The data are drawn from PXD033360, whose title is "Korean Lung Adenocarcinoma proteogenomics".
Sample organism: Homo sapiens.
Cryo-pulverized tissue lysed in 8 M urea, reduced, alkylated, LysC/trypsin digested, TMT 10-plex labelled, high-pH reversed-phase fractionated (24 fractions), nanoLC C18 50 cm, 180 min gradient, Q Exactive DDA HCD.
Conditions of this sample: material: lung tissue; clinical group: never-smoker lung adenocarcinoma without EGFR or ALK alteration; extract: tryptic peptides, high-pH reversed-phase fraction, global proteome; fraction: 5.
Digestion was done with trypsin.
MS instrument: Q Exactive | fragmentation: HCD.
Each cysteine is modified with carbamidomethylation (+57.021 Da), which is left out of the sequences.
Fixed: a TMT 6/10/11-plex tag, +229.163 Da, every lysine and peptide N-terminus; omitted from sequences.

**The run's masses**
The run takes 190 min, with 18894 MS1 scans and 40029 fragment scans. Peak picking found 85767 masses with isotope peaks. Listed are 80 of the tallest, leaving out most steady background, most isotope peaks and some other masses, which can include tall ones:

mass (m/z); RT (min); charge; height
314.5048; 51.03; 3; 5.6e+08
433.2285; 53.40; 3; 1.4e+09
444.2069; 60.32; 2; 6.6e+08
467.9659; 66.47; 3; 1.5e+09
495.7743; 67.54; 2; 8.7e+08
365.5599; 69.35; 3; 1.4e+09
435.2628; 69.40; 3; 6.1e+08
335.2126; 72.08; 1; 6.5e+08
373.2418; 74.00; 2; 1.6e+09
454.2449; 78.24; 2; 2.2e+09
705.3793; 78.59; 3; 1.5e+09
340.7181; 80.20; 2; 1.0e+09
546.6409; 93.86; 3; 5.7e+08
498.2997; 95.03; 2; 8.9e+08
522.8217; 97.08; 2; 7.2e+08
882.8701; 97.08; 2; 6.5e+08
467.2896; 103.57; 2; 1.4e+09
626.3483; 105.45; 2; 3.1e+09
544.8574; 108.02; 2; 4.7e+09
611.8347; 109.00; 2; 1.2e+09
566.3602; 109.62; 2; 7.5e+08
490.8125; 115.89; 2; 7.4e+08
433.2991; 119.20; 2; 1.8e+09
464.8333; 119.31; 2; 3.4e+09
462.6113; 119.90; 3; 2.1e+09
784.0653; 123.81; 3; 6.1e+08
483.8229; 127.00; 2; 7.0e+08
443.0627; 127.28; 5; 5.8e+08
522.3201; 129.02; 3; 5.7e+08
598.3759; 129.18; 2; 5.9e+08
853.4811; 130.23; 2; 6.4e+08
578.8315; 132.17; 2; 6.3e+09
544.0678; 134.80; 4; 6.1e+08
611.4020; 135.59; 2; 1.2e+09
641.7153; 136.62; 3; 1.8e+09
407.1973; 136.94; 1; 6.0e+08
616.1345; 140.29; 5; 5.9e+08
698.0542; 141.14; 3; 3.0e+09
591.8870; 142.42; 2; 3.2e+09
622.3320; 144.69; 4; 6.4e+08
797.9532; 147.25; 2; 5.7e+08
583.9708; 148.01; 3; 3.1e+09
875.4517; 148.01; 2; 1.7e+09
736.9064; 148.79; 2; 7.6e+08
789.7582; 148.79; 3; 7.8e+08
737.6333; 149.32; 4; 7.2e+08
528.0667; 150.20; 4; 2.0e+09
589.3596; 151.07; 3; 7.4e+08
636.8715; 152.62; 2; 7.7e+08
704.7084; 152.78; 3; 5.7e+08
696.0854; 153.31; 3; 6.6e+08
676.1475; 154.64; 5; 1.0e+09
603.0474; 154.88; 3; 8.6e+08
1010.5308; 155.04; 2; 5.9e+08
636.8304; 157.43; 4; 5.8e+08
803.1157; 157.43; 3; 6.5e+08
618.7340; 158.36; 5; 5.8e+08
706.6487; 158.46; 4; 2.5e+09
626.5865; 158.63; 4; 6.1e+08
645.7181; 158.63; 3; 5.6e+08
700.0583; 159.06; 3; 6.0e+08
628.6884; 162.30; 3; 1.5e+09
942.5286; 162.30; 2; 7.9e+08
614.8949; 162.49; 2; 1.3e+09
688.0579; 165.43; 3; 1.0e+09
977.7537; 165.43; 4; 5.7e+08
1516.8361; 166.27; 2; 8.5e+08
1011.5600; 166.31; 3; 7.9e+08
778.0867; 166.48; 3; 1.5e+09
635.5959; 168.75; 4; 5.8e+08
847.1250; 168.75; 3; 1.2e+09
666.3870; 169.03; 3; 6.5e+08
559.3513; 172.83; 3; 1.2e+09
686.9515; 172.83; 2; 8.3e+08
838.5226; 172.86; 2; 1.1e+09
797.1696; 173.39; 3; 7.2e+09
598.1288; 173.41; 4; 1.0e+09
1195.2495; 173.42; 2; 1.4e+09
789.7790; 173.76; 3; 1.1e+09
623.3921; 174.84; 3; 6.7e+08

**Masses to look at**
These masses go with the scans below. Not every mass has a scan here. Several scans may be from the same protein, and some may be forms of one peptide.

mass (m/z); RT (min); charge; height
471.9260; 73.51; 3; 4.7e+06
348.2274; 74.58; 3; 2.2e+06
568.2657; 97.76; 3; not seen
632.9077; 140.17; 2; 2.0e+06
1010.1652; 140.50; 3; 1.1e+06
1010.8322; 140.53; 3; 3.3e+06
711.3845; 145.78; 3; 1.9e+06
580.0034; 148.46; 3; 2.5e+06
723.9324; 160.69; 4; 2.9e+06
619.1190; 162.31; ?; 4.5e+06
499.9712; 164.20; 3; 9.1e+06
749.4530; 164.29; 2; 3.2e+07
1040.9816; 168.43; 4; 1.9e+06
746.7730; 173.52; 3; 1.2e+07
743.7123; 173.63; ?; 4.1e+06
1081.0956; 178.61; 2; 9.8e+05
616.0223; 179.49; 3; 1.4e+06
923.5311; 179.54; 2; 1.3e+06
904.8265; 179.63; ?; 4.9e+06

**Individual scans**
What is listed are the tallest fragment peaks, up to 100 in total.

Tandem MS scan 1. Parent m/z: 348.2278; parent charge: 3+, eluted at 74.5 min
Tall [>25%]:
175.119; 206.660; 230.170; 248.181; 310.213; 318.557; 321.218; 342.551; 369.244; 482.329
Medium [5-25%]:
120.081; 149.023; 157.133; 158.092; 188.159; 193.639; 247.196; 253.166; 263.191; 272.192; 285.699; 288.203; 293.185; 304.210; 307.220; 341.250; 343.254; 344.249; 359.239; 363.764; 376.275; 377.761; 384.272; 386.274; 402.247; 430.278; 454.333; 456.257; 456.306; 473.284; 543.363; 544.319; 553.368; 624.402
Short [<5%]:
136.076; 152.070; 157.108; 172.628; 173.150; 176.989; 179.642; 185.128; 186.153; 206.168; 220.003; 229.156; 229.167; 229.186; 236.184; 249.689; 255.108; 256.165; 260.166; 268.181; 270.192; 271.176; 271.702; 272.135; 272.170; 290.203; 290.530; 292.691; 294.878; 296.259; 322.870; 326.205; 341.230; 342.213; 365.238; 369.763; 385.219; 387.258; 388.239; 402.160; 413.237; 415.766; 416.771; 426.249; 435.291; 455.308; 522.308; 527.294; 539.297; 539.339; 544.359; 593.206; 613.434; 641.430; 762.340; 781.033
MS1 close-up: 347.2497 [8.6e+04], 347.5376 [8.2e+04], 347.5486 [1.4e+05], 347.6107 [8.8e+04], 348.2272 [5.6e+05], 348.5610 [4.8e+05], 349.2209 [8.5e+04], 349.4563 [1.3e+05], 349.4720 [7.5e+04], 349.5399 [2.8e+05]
Fragment ions:
- 402.247: y3+ +LRN
- 473.284: y4+ +A
- 544.319: y5+ +A
- 386.274: b1+ +R
- 193.639: b1++
- 285.699: b3++ +LA
- 641.430: b4+ +A
- 321.218: b4++
- 377.761: b5++ +L
- 272.135: y2-NH3+
- 385.219: y3-NH3+
- 456.257: y4-NH3+
- 527.294: y5-NH3+
- 482.329: b2-NH3+
- 553.368: b3-NH3+
- 624.402: b4-NH3+
- 369.244: b5-NH3++
- 613.434: a4+
- 342.551: prec-NH3+++
- 256.165: int(LAA)
- 341.230: int(ALR)
- 230.170: intact tag
Best match: RLAALRN (fairly confident, 95%)

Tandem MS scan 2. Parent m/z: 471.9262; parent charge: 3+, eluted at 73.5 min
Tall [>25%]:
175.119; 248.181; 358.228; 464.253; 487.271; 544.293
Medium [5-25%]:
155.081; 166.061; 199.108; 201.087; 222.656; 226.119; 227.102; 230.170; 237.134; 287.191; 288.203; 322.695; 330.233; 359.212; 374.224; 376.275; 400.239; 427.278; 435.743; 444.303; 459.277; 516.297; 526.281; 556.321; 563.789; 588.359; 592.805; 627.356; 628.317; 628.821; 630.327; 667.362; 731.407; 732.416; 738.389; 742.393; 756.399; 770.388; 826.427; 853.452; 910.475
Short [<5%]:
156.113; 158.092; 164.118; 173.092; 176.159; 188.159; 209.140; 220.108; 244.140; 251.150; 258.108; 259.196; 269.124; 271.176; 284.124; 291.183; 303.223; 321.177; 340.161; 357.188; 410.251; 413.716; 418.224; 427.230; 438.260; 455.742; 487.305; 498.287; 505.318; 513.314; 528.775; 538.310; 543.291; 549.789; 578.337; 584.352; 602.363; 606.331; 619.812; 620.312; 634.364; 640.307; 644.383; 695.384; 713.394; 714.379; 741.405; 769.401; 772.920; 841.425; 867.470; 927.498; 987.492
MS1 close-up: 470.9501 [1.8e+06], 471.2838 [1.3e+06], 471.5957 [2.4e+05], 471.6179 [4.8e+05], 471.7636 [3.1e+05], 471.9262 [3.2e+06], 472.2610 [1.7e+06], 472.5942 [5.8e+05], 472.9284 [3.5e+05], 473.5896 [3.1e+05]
Fragment ions:
- 175.119: y1+ +R
- 288.203: y2+ +L
- 444.303: y3+ +R
- 222.656: y3++
- 644.383: y5+ +AE
- 322.695: y5++
- 435.743: y7++ +PE
- 927.498: y8+ +G
- 464.253: y8++
- 528.775: y9++ +E
- 287.191: b1+ +G
- 358.228: b2+ +A
- 487.271: b3+ +E
- 544.293: b4+ +G
- 770.388: b6+ +PE
- 841.425: b7+ +A
- 563.789: b9++ +ER
- 158.092: y1-NH3+
- 271.176: y2-NH3+
- 427.278: y3-NH3+
- 556.321: y4-NH3+
- 627.356: y5-NH3+
- 756.399: y6-NH3+
- 853.452: y7-NH3+
- 427.230: y7-NH3++
- 910.475: y8-NH3+
- 455.742: y8-NH3++
- 526.281: b4-H2O+
- 259.196: a1+
- 330.233: a2+
- 459.277: a3+
- 516.297: a4+
- 742.393: a6+
- 155.081: int(GP)
- 173.092: int(AE-CO)
- 199.108: int(PE-CO)
- 201.087: int(AE)
- 227.102: int(PE)
- 258.108: int(AEG)
- 284.124: int(EGP)
- 357.188: int(AER)
- 230.170: intact tag
Best match: GAEGPEAERLR (confident, 99%)

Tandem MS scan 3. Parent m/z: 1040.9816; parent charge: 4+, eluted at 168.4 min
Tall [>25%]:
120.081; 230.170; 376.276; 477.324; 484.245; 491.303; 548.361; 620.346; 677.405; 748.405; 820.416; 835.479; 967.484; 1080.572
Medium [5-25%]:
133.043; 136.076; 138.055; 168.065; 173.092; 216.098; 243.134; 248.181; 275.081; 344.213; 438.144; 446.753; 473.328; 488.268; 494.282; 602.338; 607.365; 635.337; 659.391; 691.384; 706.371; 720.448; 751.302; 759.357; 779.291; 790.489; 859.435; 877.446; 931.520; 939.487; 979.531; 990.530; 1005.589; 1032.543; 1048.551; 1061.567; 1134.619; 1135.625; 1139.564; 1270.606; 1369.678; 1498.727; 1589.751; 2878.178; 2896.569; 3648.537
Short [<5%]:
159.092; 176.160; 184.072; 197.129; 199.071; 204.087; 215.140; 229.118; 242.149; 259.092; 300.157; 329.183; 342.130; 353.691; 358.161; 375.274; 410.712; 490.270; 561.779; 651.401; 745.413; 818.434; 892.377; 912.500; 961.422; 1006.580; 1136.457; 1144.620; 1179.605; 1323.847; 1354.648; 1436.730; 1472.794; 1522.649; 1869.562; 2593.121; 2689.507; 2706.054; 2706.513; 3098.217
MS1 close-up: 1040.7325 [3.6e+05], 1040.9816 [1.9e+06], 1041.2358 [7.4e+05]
Fragment ions:
- 376.276: y1+ +K
- 491.303: y2+ +D
- 620.346: y3+ +E
- 691.384: y4+ +A
- 748.405: y5+ +G
- 877.446: y6+ +E
- 990.530: y7+ +L
- 1061.567: y8+ +A
- 344.213: b1+ +N
- 488.268: b3+ +GS
- 635.337: b4+ +F
- 706.371: b5+ +A
- 820.416: b6+ +N
- 967.484: b7+ +F
- 1080.572: b8+ +L
- 1354.648: b10+ +CN
- 602.338: y3-H2O+
- 859.435: y6-H2O+
- 939.487: a7+
- 173.092: int(TA)
- 215.140: int(LE-CO)
- 243.134: int(LE)
- 275.081: int(CN)
- 300.157: int(LEG)
- 342.130: int(PDE)
- 358.161: int(LED)
- 438.144: int(CNY)
- 120.081: Imm-F
- 133.043: Imm-C(cam)
- 136.076: Imm-Y
- 159.092: Imm-W
- 230.170: intact tag
Best match: NGSFANFLCNYAPDEDQGHLEDSWTALEGAEDK via the M+2 peak (confident, 98%)

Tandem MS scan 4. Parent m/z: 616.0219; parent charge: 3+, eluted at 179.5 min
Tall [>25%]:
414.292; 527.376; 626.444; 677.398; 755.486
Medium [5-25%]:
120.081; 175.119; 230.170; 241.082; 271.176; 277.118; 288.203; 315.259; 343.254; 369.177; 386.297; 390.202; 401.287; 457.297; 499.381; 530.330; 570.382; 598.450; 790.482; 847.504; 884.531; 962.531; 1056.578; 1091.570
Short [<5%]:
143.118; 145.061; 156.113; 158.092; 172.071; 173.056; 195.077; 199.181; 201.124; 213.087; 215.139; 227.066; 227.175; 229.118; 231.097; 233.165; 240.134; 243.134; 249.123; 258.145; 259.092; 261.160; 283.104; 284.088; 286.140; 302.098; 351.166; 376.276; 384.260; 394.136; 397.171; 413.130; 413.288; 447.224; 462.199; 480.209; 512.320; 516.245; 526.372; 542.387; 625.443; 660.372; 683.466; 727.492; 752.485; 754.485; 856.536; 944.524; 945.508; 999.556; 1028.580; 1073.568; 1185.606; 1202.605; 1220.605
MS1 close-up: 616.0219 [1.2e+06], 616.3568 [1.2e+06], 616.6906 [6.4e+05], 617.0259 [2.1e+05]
Fragment ions:
- 175.119: y1+ +R
- 288.203: y2+ +L
- 401.287: y3+ +L
- 530.330: y4+ +E
- 677.398: y5+ +F
- 790.482: y6+ +I
- 847.504: y7+ +G
- 962.531: y8+ +N[Deamidated]
- 1091.570: y9+ +E
- 1220.605: y10+ +E
- 343.254: b1+ +L
- 414.292: b2+ +A
- 527.376: b3+ +L
- 626.444: b4+ +V
- 755.486: b5+ +E
- 884.531: b6+ +E
- 999.556: b7+ +N[Deamidated]
- 1056.578: b8+ +G
- 158.092: y1-NH3+
- 271.176: y2-NH3+
- 384.260: y3-NH3+
- 512.320: y4-H2O+
- 660.372: y5-NH3+
- 944.524: y8-H2O+
- 945.508: y8-NH3+
- 1073.568: y9-H2O+
- 1202.605: y10-H2O+
- 315.259: a1+
- 386.297: a2+
- 499.381: a3+
- 598.450: a4+
- 727.492: a5+
- 856.536: a6+
- 1028.580: a8+
- 145.061: int(N[Deamidated]G-CO)
- 173.056: int(N[Deamidated]G)
- 199.181: int(LL-CO)
- 201.124: int(VE-CO)
- 215.139: int(EL-CO)
- 227.175: int(LL)
- 229.118: int(VE)
- 231.097: int(EE-CO)
- 233.165: int(IF-CO)
- 241.082: int(EE-H2O)
- 243.134: int(EL)
- 249.123: int(FE-CO)
- 259.092: int(EE)
- 261.160: int(IF)
- 277.118: int(FE)
- 284.088: int(EN[Deamidated]G-H2O)
- 286.140: int(N[Deamidated]GI)
- 302.098: int(EN[Deamidated]G)
- 390.202: int(IFE)
- 447.224: int(GIFE)
- 120.081: Imm-F
- 230.170: intact tag
Best match: LALVEEN[Deamidated]GIFELLR (confident, 99%)

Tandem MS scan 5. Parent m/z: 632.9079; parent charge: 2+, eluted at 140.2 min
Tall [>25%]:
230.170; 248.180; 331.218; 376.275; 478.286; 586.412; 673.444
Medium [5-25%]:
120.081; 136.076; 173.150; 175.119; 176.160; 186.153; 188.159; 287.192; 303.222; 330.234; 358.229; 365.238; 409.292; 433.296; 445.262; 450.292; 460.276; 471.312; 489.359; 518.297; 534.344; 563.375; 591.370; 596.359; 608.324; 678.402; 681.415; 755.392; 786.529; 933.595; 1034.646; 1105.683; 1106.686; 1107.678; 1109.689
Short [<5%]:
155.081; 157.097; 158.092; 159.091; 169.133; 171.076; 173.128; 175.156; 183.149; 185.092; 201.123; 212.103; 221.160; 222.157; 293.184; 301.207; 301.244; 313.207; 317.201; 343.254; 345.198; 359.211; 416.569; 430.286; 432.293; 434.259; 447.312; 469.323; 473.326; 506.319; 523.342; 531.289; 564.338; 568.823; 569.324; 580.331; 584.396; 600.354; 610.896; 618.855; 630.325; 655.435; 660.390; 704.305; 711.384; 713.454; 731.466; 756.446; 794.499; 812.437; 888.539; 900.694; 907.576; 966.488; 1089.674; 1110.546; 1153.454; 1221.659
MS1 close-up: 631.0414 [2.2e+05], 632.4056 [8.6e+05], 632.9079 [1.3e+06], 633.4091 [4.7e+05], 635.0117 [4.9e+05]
Fragment ions:
- 376.275: y1+ +K
- 447.312: y2+ +A
- 534.344: y3+ +S
- 681.415: y4+ +F
- 794.499: y5+ +L
- 907.576: y6+ +L
- 358.229: b1+ +Q
- 471.312: b2+ +L
- 584.396: b3+ +L
- 731.466: b4+ +F
- 430.286: y2-NH3+
- 713.454: b4-H2O+
- 330.234: a1+
- 120.081: Imm-F
- 230.170: intact tag
Best match: QLLFSAK (fairly confident, 90%)
Probably mixed in: TFISPIK (2+, m/z 632.41): b2+ 478.286, y2+ 489.359, y3+ 586.412, b3+ 591.370, y4+ 673.444, b4+ 678.402, y5+ 786.529, b6+ 888.539, y6+ 933.595

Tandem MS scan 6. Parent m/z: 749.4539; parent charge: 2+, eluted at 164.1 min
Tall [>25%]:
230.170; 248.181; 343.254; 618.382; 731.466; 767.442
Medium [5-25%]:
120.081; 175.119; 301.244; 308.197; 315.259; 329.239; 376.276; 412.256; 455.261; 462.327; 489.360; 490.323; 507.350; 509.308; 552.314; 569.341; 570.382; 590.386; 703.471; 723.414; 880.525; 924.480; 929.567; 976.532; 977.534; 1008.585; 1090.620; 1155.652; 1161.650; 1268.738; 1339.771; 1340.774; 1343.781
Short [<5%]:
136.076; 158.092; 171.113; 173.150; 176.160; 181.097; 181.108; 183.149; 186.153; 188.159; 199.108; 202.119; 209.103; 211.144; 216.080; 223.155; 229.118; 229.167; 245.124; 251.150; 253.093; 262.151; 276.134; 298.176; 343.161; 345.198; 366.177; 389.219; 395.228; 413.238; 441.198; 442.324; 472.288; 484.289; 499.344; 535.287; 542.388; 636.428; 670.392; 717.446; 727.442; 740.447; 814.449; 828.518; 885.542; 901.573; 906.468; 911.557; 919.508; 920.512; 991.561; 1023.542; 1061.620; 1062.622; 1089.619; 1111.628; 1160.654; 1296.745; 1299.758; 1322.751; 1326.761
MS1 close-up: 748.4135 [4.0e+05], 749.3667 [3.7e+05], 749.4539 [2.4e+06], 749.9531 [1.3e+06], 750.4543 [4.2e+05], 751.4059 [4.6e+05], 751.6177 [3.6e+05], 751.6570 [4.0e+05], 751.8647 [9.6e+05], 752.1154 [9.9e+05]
Fragment ions:
- 175.119: y1+ +R
- 262.151: y2+ +S
- 472.288: y4+ +PL
- 569.341: y5+ +P
- 670.392: y6+ +T
- 767.442: y7+ +P
- 880.525: y8+ +L
- 1008.585: y9+ +Q
- 1155.652: y10+ +F
- 343.254: b1+ +L
- 490.323: b2+ +F
- 618.382: b3+ +Q
- 731.466: b4+ +L
- 828.518: b5+ +P
- 929.567: b6+ +T
- 158.092: y1-NH3+
- 245.124: y2-NH3+
- 455.261: y4-NH3+
- 552.314: y5-NH3+
- 991.561: y9-NH3+
- 911.557: b6-H2O+
- 315.259: a1+
- 462.327: a2+
- 590.386: a3+
- 703.471: a4+
- 901.573: a6+
- 740.447: prec-H2O++
- 171.113: int(PT-CO)
- 181.097: int(PT-H2O)
- 183.149: int(LP-CO)
- 199.108: int(PT)
- 211.144: int(LP)
- 276.134: int(FQ)
- 298.176: int(PLS)
- 308.197: int(PPL)
- 389.219: int(FQL)
- 395.228: int(PPLS)
- 120.081: Imm-F
- 230.170: intact tag
Best match: LFQLPTPPLSR (confident, 99%)

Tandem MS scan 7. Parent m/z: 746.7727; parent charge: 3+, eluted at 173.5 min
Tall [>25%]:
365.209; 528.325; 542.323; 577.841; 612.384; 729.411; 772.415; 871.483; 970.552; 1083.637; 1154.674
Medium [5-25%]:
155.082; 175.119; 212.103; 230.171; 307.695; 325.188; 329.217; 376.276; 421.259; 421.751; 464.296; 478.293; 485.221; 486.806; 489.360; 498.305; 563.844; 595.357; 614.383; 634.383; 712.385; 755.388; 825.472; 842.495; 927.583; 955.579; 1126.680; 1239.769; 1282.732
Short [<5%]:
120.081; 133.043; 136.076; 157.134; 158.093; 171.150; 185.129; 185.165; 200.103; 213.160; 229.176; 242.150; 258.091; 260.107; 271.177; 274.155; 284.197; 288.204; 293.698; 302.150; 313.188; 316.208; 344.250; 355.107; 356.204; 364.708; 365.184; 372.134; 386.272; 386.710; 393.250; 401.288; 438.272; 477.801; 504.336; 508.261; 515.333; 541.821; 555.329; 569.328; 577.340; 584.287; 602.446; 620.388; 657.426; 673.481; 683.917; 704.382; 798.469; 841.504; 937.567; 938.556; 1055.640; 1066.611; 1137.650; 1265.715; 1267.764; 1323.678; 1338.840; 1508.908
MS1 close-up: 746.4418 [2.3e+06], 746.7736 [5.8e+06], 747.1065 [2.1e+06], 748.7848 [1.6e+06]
Fragment ions:
- 175.119: y1+ +R
- 288.204: y2+ +L
- 401.288: y3+ +L
- 515.333: y4+ +N
- 612.384: y5+ +P
- 772.415: y6+ +C
- 386.710: y6++
- 871.483: y7+ +V
- 970.552: y8+ +V
- 1282.732: y11+ +QAL
- 1508.908: y13+ +IL
- 386.272: b1+ +R
- 614.383: b3+ +VE
- 307.695: b3++
- 729.411: b4+ +D
- 365.209: b4++
- 842.495: b5+ +I
- 421.751: b5++
- 955.579: b6+ +L
- 478.293: b6++
- 1083.637: b7+ +Q
- 542.323: b7++
- 1154.674: b8+ +A
- 577.841: b8++
- 1267.764: b9+ +L
- 634.383: b9++
- 683.917: b10++ +V
- 158.093: y1-NH3+
- 271.177: y2-NH3+
- 498.305: y4-NH3+
- 595.357: y5-NH3+
- 755.388: y6-NH3+
- 1265.715: y11-NH3+
- 712.385: b4-NH3+
- 356.204: b4-H2O++
- 825.472: b5-NH3+
- 937.567: b6-H2O+
- 938.556: b6-NH3+
- 1066.611: b7-NH3+
- 1137.650: b8-NH3+
- 569.328: b8-NH3++
- 927.583: a6+
- 1055.640: a7+
- 1126.680: a8+
- 1239.769: a9+
- 157.134: int(AL-CO)
- 185.129: int(AL)
- 185.165: int(LV-CO)
- 200.103: int(QA)
- 212.103: int(PN)
- 213.160: int(LV)
- 242.150: int(LQ)
- 258.091: int(CP)
- 260.107: int(VC)
- 284.197: int(ALV)
- 313.188: int(LQA)
- 325.188: int(PNL)
- 372.134: int(CPN)
- 438.272: int(PNLL)
- 485.221: int(CPNL)
- 133.043: Imm-C(cam)
- 230.171: intact tag
Best match: RVEDILQALVVCPNLLR via the M+1 peak (confident, 99%)

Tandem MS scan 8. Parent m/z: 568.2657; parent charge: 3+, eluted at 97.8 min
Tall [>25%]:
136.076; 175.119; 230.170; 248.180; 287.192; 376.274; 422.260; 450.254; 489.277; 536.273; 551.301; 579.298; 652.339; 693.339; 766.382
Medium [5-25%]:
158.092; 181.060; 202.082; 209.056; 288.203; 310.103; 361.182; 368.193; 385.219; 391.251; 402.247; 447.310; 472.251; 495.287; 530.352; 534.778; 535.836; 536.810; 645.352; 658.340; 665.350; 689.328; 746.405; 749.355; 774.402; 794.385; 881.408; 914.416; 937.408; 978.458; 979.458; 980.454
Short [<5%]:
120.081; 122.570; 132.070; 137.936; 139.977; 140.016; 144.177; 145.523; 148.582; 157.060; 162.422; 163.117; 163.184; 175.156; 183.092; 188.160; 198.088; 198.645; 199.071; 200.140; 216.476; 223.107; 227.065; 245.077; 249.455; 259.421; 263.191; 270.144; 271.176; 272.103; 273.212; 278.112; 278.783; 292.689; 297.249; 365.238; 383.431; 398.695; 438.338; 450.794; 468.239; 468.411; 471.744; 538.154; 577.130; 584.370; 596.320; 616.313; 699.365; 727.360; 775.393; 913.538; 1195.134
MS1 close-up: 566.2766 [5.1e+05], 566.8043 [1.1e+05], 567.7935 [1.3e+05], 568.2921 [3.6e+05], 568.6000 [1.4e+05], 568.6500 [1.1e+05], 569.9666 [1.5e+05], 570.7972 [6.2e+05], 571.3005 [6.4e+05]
Fragment ions:
- 175.119: y1+ +R
- 288.203: y2+ +I
- 402.247: y3+ +N
- 489.277: y4+ +S
- 652.339: y5+ +Y
- 766.382: y6+ +N
- 881.408: y7+ +D
- 287.192: b1+ +G
- 450.254: b2+ +Y
- 579.298: b3+ +E
- 693.339: b4+ +N
- 937.408: b6+ +ED
- 158.092: y1-NH3+
- 271.176: y2-NH3+
- 385.219: y3-NH3+
- 472.251: y4-NH3+
- 749.355: y6-NH3+
- 422.260: a2+
- 551.301: a3+
- 202.082: int(SN)
- 227.065: int(ED-H2O)
- 245.077: int(ED)
- 278.112: int(NY)
- 136.076: Imm-Y
- 230.170: intact tag
Best match: GYENEDNYSNIR (confident, 99%)

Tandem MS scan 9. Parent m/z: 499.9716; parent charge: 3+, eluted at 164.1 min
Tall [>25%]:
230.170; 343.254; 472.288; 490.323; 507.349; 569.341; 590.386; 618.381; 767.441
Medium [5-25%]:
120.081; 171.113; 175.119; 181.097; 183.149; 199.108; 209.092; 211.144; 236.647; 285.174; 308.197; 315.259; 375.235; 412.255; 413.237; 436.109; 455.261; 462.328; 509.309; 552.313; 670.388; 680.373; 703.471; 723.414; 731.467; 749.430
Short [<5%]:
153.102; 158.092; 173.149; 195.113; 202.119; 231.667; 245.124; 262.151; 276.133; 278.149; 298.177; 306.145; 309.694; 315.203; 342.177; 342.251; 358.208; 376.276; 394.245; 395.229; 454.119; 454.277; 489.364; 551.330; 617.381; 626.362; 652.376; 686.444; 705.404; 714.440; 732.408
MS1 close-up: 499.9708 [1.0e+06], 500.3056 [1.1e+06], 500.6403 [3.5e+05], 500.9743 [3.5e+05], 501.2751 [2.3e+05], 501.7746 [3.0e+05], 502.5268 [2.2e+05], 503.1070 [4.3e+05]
The same neutral mass as scan 6, in a different charge state and at about the same time. Shared peaks include scan 6's b3+, b4+, y1+, y2+, y4+, y5+, y6+ and y7+.
Fragment ions:
- 175.119: y1+ +R
- 262.151: y2+ +S
- 375.235: y3+ +L
- 472.288: y4+ +P
- 236.647: y4++
- 569.341: y5+ +P
- 285.174: y5++
- 670.388: y6+ +T
- 767.441: y7+ +P
- 343.254: b1+ +L
- 490.323: b2+ +F
- 618.381: b3+ +Q
- 731.467: b4+ +L
- 158.092: y1-NH3+
- 245.124: y2-NH3+
- 358.208: y3-NH3+
- 454.277: y4-H2O+
- 455.261: y4-NH3+
- 551.330: y5-H2O+
- 552.313: y5-NH3+
- 652.376: y6-H2O+
- 749.430: y7-H2O+
- 714.440: b4-NH3+
- 315.259: a1+
- 462.328: a2+
- 590.386: a3+
- 703.471: a4+
- 171.113: int(PT-CO)
- 181.097: int(PT-H2O)
- 183.149: int(LP-CO)
- 195.113: int(PP)
- 199.108: int(PT)
- 211.144: int(LP)
- 276.133: int(FQ)
- 298.177: int(PLS)
- 308.197: int(PPL)
- 395.229: int(PPLS)
- 120.081: Imm-F
- 230.170: intact tag
Best match: LFQLPTPPLSR (confident, 99%)

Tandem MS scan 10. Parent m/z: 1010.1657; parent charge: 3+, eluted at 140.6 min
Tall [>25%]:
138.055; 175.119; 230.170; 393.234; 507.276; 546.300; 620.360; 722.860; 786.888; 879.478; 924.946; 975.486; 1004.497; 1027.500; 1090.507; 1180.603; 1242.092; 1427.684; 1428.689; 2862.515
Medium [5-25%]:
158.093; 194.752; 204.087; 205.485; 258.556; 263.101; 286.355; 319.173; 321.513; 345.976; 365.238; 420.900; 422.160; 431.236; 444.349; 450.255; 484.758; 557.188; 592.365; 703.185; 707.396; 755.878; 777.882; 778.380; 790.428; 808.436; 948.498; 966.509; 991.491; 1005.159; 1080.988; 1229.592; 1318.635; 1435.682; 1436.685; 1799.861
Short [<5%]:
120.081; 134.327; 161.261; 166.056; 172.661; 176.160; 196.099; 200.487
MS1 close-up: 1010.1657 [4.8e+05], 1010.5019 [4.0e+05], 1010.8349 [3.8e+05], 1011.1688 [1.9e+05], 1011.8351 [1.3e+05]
Fragment ions:
- 175.119: y1+ +R
- 319.173: y3+ +GS
- 546.300: y5+ +NI
- 975.486: y10+
- 1090.507: y11+ +D
- 722.860: y14++ +PTR
- 786.888: y15++ +Q
- 924.946: y17++ +FE
- 1318.635: y26++
- 393.234: b1+ +Y
- 450.255: b2+ +G
- 507.276: b3+ +G
- 620.360: b4+ +I
- 707.396: b5+ +S
- 808.436: b6+ +T
- 879.478: b7+ +A
- 966.509: b8+ +S
- 1180.603: b10+ +VD
- 1027.500: b17++
- 1242.092: b22++
- 1427.684: b26++
- 158.093: y1-NH3+
- 1229.592: y12-NH3+
- 777.882: y15-H2O++
- 778.380: y15-NH3++
- 790.428: b6-H2O+
- 948.498: b8-H2O+
- 365.238: a1+
- 592.365: a4+
- 1004.497: prec-NH3+++
- 263.101: int(DF)
- 120.081: Imm-F
- 230.170: intact tag
Best match: YGGISTASVDFEQPTRDGLGSDNIGSR (confident, 99%)

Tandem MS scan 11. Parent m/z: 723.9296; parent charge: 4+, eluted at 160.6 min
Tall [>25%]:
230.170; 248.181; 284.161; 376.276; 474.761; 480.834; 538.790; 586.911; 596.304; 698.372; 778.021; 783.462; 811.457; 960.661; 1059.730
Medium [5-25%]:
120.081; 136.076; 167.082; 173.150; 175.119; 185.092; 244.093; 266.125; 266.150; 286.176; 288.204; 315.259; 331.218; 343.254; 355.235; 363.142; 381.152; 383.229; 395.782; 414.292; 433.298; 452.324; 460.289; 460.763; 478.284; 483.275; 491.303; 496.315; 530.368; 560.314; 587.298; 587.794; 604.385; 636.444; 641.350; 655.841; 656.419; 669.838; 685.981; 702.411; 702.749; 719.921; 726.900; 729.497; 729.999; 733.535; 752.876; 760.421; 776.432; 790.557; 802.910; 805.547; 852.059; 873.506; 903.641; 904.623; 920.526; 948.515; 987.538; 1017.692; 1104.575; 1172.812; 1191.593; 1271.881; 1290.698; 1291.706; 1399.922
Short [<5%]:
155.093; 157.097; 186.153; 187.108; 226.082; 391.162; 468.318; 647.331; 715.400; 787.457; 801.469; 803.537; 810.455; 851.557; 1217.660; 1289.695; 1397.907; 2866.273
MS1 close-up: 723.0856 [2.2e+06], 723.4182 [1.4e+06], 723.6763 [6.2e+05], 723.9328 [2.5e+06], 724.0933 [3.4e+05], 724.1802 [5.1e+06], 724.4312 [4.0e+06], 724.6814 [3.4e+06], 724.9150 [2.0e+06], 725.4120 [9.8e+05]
Fragment ions:
- 376.276: y1+ +K
- 733.535: y2+ +K
- 790.557: y3+ +G
- 395.782: y3++
- 903.641: y4+ +L
- 452.324: y4++
- 960.661: y5+ +G
- 480.834: y5++
- 1059.730: y6+ +V
- 530.368: y6++
- 1172.812: y7+ +L
- 586.911: y7++
- 1271.881: y8+ +V
- 636.444: y8++
- 685.981: y9++ +V
- 729.497: y10++ +S
- 778.021: y11++ +P
- 851.557: y12++ +F
- 331.218: b1+ +T
- 478.284: b2+ +F
- 641.350: b3+ +Y
- 698.372: b4+ +G
- 811.457: b5+ +L
- 948.515: b6+ +H
- 474.761: b6++
- 538.790: b7++ +Q
- 1191.593: b8+ +D
- 596.304: b8++
- 669.838: b9++ +F
- 587.298: b8-H2O++
- 587.794: b8-NH3++
- 752.876: b11-H2O++
- 783.462: a5+
- 920.526: a6+
- 157.097: int(VG)
- 167.082: int(PS-H2O)
- 185.092: int(PS)
- 187.108: int(SV)
- 244.093: int(QD)
- 266.125: int(HQ)
- 266.150: int(PSV-H2O)
- 284.161: int(PSV)
- 286.176: int(SVV)
- 381.152: int(HQD)
- 383.229: int(PSVV)
- 391.162: int(QDF)
- 496.315: int(PSVVL)
- 120.081: Imm-F
- 136.076: Imm-Y
- 230.170: intact tag
- 729.999: y10++ 13C
- 852.059: y12++ 13C
Best match: TFYGLHQDFPSVVLVGLGKK (confident, 99%)

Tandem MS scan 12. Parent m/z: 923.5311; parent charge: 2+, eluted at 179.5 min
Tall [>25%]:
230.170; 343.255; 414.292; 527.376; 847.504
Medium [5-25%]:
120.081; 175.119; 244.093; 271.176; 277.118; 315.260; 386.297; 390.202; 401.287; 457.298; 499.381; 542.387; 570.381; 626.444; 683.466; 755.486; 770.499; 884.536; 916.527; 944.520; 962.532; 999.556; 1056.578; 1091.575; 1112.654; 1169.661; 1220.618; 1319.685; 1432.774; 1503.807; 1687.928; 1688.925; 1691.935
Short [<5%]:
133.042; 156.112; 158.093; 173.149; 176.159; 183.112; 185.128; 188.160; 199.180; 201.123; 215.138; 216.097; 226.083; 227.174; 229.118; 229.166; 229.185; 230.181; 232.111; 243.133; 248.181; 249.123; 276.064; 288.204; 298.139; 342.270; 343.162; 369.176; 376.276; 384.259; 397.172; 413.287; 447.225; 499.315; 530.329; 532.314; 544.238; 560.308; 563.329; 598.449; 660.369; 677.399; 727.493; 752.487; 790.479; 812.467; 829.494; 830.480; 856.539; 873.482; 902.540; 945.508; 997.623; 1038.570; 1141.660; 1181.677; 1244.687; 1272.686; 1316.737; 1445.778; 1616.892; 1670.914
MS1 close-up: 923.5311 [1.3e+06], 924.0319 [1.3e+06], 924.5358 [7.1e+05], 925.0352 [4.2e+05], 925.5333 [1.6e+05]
The same neutral mass as scan 4, at another charge and at about the same time. Recurring here: that scan's y3+, y4+, y5+, y6+, y7+, y8+, y9+ and y10+.
Fragment ions:
- 175.119: y1+ +R
- 288.204: y2+ +L
- 401.287: y3+ +L
- 530.329: y4+ +E
- 677.399: y5+ +F
- 790.479: y6+ +I
- 847.504: y7+ +G
- 962.532: y8+ +N[Deamidated]
- 1091.575: y9+ +E
- 1220.618: y10+ +E
- 1319.685: y11+ +V
- 1432.774: y12+ +L
- 1503.807: y13+ +A
- 343.255: b1+ +L
- 414.292: b2+ +A
- 527.376: b3+ +L
- 626.444: b4+ +V
- 755.486: b5+ +E
- 884.536: b6+ +E
- 999.556: b7+ +N[Deamidated]
- 1056.578: b8+ +G
- 1169.661: b9+ +I
- 1316.737: b10+ +F
- 1445.778: b11+ +E
- 158.093: y1-NH3+
- 271.176: y2-NH3+
- 384.259: y3-NH3+
- 660.369: y5-NH3+
- 829.494: y7-H2O+
- 830.480: y7-NH3+
- 944.520: y8-H2O+
- 945.508: y8-NH3+
- 1038.570: b8-H2O+
- 315.260: a1+
- 386.297: a2+
- 499.381: a3+
- 598.449: a4+
- 727.493: a5+
- 856.539: a6+
- 185.128: int(AL)
- 199.180: int(LL-CO)
- 201.123: int(VE-CO)
- 215.138: int(EL-CO)
- 227.174: int(LL)
- 229.118: int(VE)
- 243.133: int(EL)
- 249.123: int(FE-CO)
- 277.118: int(FE)
- 390.202: int(IFE)
- 447.225: int(GIFE)
- 120.081: Imm-F
- 230.170: intact tag
Best match: LALVEEN[Deamidated]GIFELLR (confident, 99%)

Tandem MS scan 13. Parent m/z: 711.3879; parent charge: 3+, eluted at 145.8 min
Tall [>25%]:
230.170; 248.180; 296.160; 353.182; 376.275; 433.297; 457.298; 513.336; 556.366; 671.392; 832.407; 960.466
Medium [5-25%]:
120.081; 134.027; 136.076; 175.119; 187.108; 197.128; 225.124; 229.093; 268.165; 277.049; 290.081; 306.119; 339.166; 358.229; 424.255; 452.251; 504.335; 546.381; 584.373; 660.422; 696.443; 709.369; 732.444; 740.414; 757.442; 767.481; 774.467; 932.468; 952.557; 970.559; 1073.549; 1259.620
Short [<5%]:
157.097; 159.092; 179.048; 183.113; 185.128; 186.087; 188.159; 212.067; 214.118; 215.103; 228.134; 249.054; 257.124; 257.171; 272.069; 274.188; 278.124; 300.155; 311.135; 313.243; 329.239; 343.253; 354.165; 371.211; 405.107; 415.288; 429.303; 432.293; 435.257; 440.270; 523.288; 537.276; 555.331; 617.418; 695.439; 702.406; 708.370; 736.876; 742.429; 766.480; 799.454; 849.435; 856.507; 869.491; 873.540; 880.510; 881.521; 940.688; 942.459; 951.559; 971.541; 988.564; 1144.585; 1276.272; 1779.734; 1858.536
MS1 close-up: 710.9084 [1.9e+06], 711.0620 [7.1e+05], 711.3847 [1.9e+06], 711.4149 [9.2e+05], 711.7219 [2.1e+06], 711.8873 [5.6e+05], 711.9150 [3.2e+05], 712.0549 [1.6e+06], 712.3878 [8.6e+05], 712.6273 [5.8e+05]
Fragment ions:
- 376.275: y1+ +K
- 433.297: y2+ +G
- 546.381: y3+ +I
- 660.422: y4+ +N
- 774.467: y5+ +N
- 873.540: y6+ +V
- 988.564: y7+ +D
- 358.229: b1+ +Q
- 457.298: b2+ +V
- 556.366: b3+ +V
- 671.392: b4+ +D
- 960.466: b6+ +CQ[Deamidated]
- 1073.549: b7+ +L
- 1144.585: b8+ +A
- 1259.620: b9+ +D
- 415.288: y2-H2O+
- 757.442: y5-NH3+
- 856.507: y6-NH3+
- 970.559: y7-H2O+
- 971.541: y7-NH3+
- 440.270: b2-NH3+
- 942.459: b6-H2O+
- 429.303: a2+
- 932.468: a6+
- 185.128: int(LA)
- 187.108: int(VD-CO)
- 214.118: int(VN)
- 215.103: int(VD)
- 228.134: int(NI)
- 229.093: int(NN)
- 290.081: int(CQ[Deamidated])
- 300.155: int(LAD)
- 405.107: int(DCQ[Deamidated])
- 230.170: intact tag
Best match: QVVDCQ[Deamidated]LADVNNIGK (confident, 99%)

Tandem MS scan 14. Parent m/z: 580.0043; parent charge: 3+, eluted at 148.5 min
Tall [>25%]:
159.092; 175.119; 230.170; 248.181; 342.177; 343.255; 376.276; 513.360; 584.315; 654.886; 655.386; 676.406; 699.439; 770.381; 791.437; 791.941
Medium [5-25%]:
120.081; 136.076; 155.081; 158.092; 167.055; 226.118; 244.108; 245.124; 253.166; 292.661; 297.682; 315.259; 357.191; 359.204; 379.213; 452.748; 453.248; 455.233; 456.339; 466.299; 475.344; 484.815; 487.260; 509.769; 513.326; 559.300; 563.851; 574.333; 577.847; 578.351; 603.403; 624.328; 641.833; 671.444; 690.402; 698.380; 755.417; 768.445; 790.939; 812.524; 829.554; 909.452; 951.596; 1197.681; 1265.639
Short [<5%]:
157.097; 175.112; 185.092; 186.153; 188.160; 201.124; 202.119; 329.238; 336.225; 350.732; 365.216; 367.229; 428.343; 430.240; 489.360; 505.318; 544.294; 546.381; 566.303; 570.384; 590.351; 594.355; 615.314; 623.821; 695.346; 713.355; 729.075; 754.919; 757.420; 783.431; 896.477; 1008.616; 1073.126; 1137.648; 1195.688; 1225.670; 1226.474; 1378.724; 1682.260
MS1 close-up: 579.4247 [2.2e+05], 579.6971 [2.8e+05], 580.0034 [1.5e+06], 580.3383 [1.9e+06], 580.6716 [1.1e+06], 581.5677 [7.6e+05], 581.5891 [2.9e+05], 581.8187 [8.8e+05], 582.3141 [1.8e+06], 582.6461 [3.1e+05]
Fragment ions:
- 175.119: y1+ +R
- 359.204: y3+ +PS
- 430.240: y4+ +A
- 487.260: y5+ +G
- 584.315: y6+ +P
- 292.661: y6++
- 713.355: y7+ +E
- 770.381: y8+ +G
- 641.833: y12++
- 698.380: y13++ +L
- 343.255: b1+ +L
- 456.339: b2+ +L
- 513.360: b3+ +G
- 699.439: b4+ +W
- 812.524: b5+ +L
- 484.815: b6++ +R
- 513.326: b7++ +G
- 577.847: b8++ +E
- 654.886: b10++ +PG
- 690.402: b11++ +A
- 158.092: y1-NH3+
- 245.124: y2-NH3+
- 342.177: y3-NH3+
- 566.303: y6-H2O+
- 695.346: y7-H2O+
- 909.452: y9-NH3+
- 455.233: y9-NH3++
- 1265.639: y12-NH3+
- 1378.724: y13-NH3+
- 951.596: b6-NH3+
- 1008.616: b7-NH3+
- 315.259: a1+
- 428.343: a2+
- 671.444: a4+
- 574.333: prec-NH3+++
- 155.081: int(PG)
- 157.097: int(PS-CO)
- 185.092: int(PS)
- 226.118: int(PGA)
- 244.108: int(GW)
- 357.191: int(LGW)
- 159.092: Imm-W
- 230.170: intact tag
- 578.351: b8++ 13C
- 655.386: b10++ 13C
Best match: LLGWLRGEPGAPSR (confident, 99%)

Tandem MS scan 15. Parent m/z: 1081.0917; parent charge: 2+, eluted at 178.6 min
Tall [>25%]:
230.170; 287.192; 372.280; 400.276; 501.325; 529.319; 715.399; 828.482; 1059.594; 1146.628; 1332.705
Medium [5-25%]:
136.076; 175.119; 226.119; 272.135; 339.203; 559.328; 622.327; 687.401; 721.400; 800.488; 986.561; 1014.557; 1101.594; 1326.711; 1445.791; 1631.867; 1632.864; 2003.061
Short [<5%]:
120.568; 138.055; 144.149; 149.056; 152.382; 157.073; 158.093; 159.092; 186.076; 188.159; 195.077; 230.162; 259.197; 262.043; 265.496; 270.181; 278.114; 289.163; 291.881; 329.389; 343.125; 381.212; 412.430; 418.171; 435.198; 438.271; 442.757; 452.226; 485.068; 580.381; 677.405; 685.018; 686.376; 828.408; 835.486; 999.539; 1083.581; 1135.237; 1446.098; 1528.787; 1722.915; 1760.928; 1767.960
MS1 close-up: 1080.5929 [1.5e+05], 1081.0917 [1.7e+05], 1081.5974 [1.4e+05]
Fragment ions:
- 175.119: y1+ +R
- 289.163: y2+ +N
- 452.226: y3+ +Y
- 622.327: y5+ +GL
- 721.400: y6+ +V
- 1059.594: y9+ +PQI
- 1146.628: y10+ +S
- 1332.705: y11+ +W
- 1445.791: y12+ +L
- 1631.867: y13+ +W
- 1760.928: y14+ +E
- 287.192: b1+ +G
- 400.276: b2+ +L
- 529.319: b3+ +E
- 715.399: b4+ +W
- 828.482: b5+ +L
- 1014.557: b6+ +W
- 1101.594: b7+ +S
- 1326.711: b9+ +PQ
- 158.093: y1-NH3+
- 272.135: y2-NH3+
- 435.198: y3-NH3+
- 1083.581: b7-H2O+
- 259.197: a1+
- 372.280: a2+
- 501.325: a3+
- 687.401: a4+
- 800.488: a5+
- 986.561: a6+
- 226.119: int(PQ)
- 270.181: int(IVG)
- 278.114: int(YN)
- 339.203: int(PQI)
- 438.271: int(PQIV)
- 136.076: Imm-Y
- 159.092: Imm-W
- 230.170: intact tag
- 1632.864: y13+ 13C
Best match: GLEWLWSPQIVGLYNR via the M+1 peak (confident, 99%)

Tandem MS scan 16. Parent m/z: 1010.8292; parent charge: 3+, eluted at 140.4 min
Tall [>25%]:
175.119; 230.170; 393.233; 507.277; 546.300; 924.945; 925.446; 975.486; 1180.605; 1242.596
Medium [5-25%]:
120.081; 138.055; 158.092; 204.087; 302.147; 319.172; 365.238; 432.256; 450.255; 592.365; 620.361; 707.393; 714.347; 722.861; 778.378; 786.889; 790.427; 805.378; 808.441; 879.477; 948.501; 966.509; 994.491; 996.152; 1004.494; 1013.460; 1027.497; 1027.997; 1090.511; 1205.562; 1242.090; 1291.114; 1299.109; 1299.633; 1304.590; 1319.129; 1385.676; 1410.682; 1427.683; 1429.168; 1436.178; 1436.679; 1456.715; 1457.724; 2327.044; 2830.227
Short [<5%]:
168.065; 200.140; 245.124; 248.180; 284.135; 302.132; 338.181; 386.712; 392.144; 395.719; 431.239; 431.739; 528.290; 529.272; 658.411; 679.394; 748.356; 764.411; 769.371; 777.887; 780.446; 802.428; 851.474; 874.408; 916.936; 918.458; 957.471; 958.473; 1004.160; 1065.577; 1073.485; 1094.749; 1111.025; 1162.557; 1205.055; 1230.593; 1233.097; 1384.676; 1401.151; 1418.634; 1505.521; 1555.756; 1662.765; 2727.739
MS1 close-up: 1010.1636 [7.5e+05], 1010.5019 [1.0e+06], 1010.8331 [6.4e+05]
Fragment ions:
- 175.119: y1+ +R
- 319.172: y3+ +GS
- 432.256: y4+ +I
- 546.300: y5+ +N
- 748.356: y7+ +SD
- 805.378: y8+ +G
- 918.458: y9+ +L
- 975.486: y10+ +G
- 1090.511: y11+ +D
- 722.861: y14++ +PTR
- 786.889: y15++ +Q
- 924.945: y17++ +FE
- 1111.025: y21++
- 393.233: b1+ +Y
- 450.255: b2+ +G
- 507.277: b3+ +G
- 620.361: b4+ +I
- 707.393: b5+ +S
- 808.441: b6+ +T
- 879.477: b7+ +A
- 966.509: b8+ +S
- 1065.577: b9+ +V
- 1180.605: b10+ +D
- 1456.715: b12+ +FE
- 1027.497: b17++
- 1242.090: b22++
- 1299.109: b23++ +N
- 1427.683: b26++ +IGS
- 158.092: y1-NH3+
- 245.124: y2-NH3+
- 302.147: y3-NH3+
- 528.290: y5-H2O+
- 529.272: y5-NH3+
- 957.471: y10-H2O+
- 1073.485: y11-NH3+
- 714.347: y14-NH3++
- 1555.756: y15-NH3+
- 777.887: y15-H2O++
- 778.378: y15-NH3++
- 790.427: b6-H2O+
- 948.501: b8-H2O+
- 1233.097: b22-H2O++
- 365.238: a1+
- 592.365: a4+
- 679.394: a5+
- 780.446: a6+
- 1004.160: prec-H2O+++
- 1004.494: prec-NH3+++
- 302.132: int(SVD)
- 392.144: int(DFE)
- 120.081: Imm-F
- 230.170: intact tag
- 925.446: y17++ 13C
- 958.473: y10-H2O+ 13C
- 1027.997: b17++ 13C
- 1242.596: b22++ 13C
- 1457.724: b12+ 13C
Best match: YGGISTASVDFEQPTRDGLGSDNIGSR via the M+2 peak (fairly confident, 90%); YGGISTASVDFEQ[Deamidated]PTRDGLGSDNIGSR via the M+1 peak (doubtful, 5%)

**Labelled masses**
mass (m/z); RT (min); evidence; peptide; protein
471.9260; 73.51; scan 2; GAEGPEAERLR; PKP3
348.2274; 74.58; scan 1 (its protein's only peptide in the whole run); RLAALRN; CHMP1A (rests on one peptide)
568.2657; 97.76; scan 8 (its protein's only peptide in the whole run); GYENEDNYSNIR; MTMR6 (rests on one peptide)
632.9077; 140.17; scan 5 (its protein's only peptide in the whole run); QLLFSAK; ZFYVE26 (rests on one peptide)
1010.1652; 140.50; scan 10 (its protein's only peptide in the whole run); YGGISTASVDFEQPTRDGLGSDNIGSR; RBM10 (rests on one peptide)
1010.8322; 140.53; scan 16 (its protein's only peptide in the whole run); YGGISTASVDFEQPTRDGLGSDNIGSR via the M+2 peak; RBM10 (rests on one peptide)
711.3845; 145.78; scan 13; QVVDCQ[Deamidated]LADVNNIGK; LAP3
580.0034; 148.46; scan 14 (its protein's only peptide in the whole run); LLGWLRGEPGAPSR; C6orf47 (rests on one peptide)
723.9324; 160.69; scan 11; TFYGLHQDFPSVVLVGLGKK; LAP3
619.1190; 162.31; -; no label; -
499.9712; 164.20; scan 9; LFQLPTPPLSR; CEPT1
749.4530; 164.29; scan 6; LFQLPTPPLSR; CEPT1
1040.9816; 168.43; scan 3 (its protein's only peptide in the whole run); NGSFANFLCNYAPDEDQGHLEDSWTALEGAEDK via the M+2 peak; ABCC3 (rests on one peptide)
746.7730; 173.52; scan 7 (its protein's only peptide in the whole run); RVEDILQALVVCPNLLR via the M+1 peak; ZFYVE26 (rests on one peptide)
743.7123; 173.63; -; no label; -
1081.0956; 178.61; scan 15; GLEWLWSPQIVGLYNR via the M+1 peak; PKP3
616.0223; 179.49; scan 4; LALVEEN[Deamidated]GIFELLR; PKP3
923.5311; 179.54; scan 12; LALVEEN[Deamidated]GIFELLR; PKP3
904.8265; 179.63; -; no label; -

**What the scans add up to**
- Scans 2, 4, 12 and 15: 3 peptides of Plakophilin-3 (PKP3, Q9Y446). These scans cover residues 32-42, 397-410 and 598-613 of its 797 residues.
- Scans 5 and 7: 2 peptides of Zinc finger FYVE domain-containing protein 26 (ZFYVE26, Q68DK2). These scans cover residues 49-65 and 1981-1987 of its 2539 residues.
- Scans 11 and 13: 2 peptides of Cytosol aminopeptidase (LAP3, P28838). These scans cover residues 85-104 and 441-455 of its 519 residues.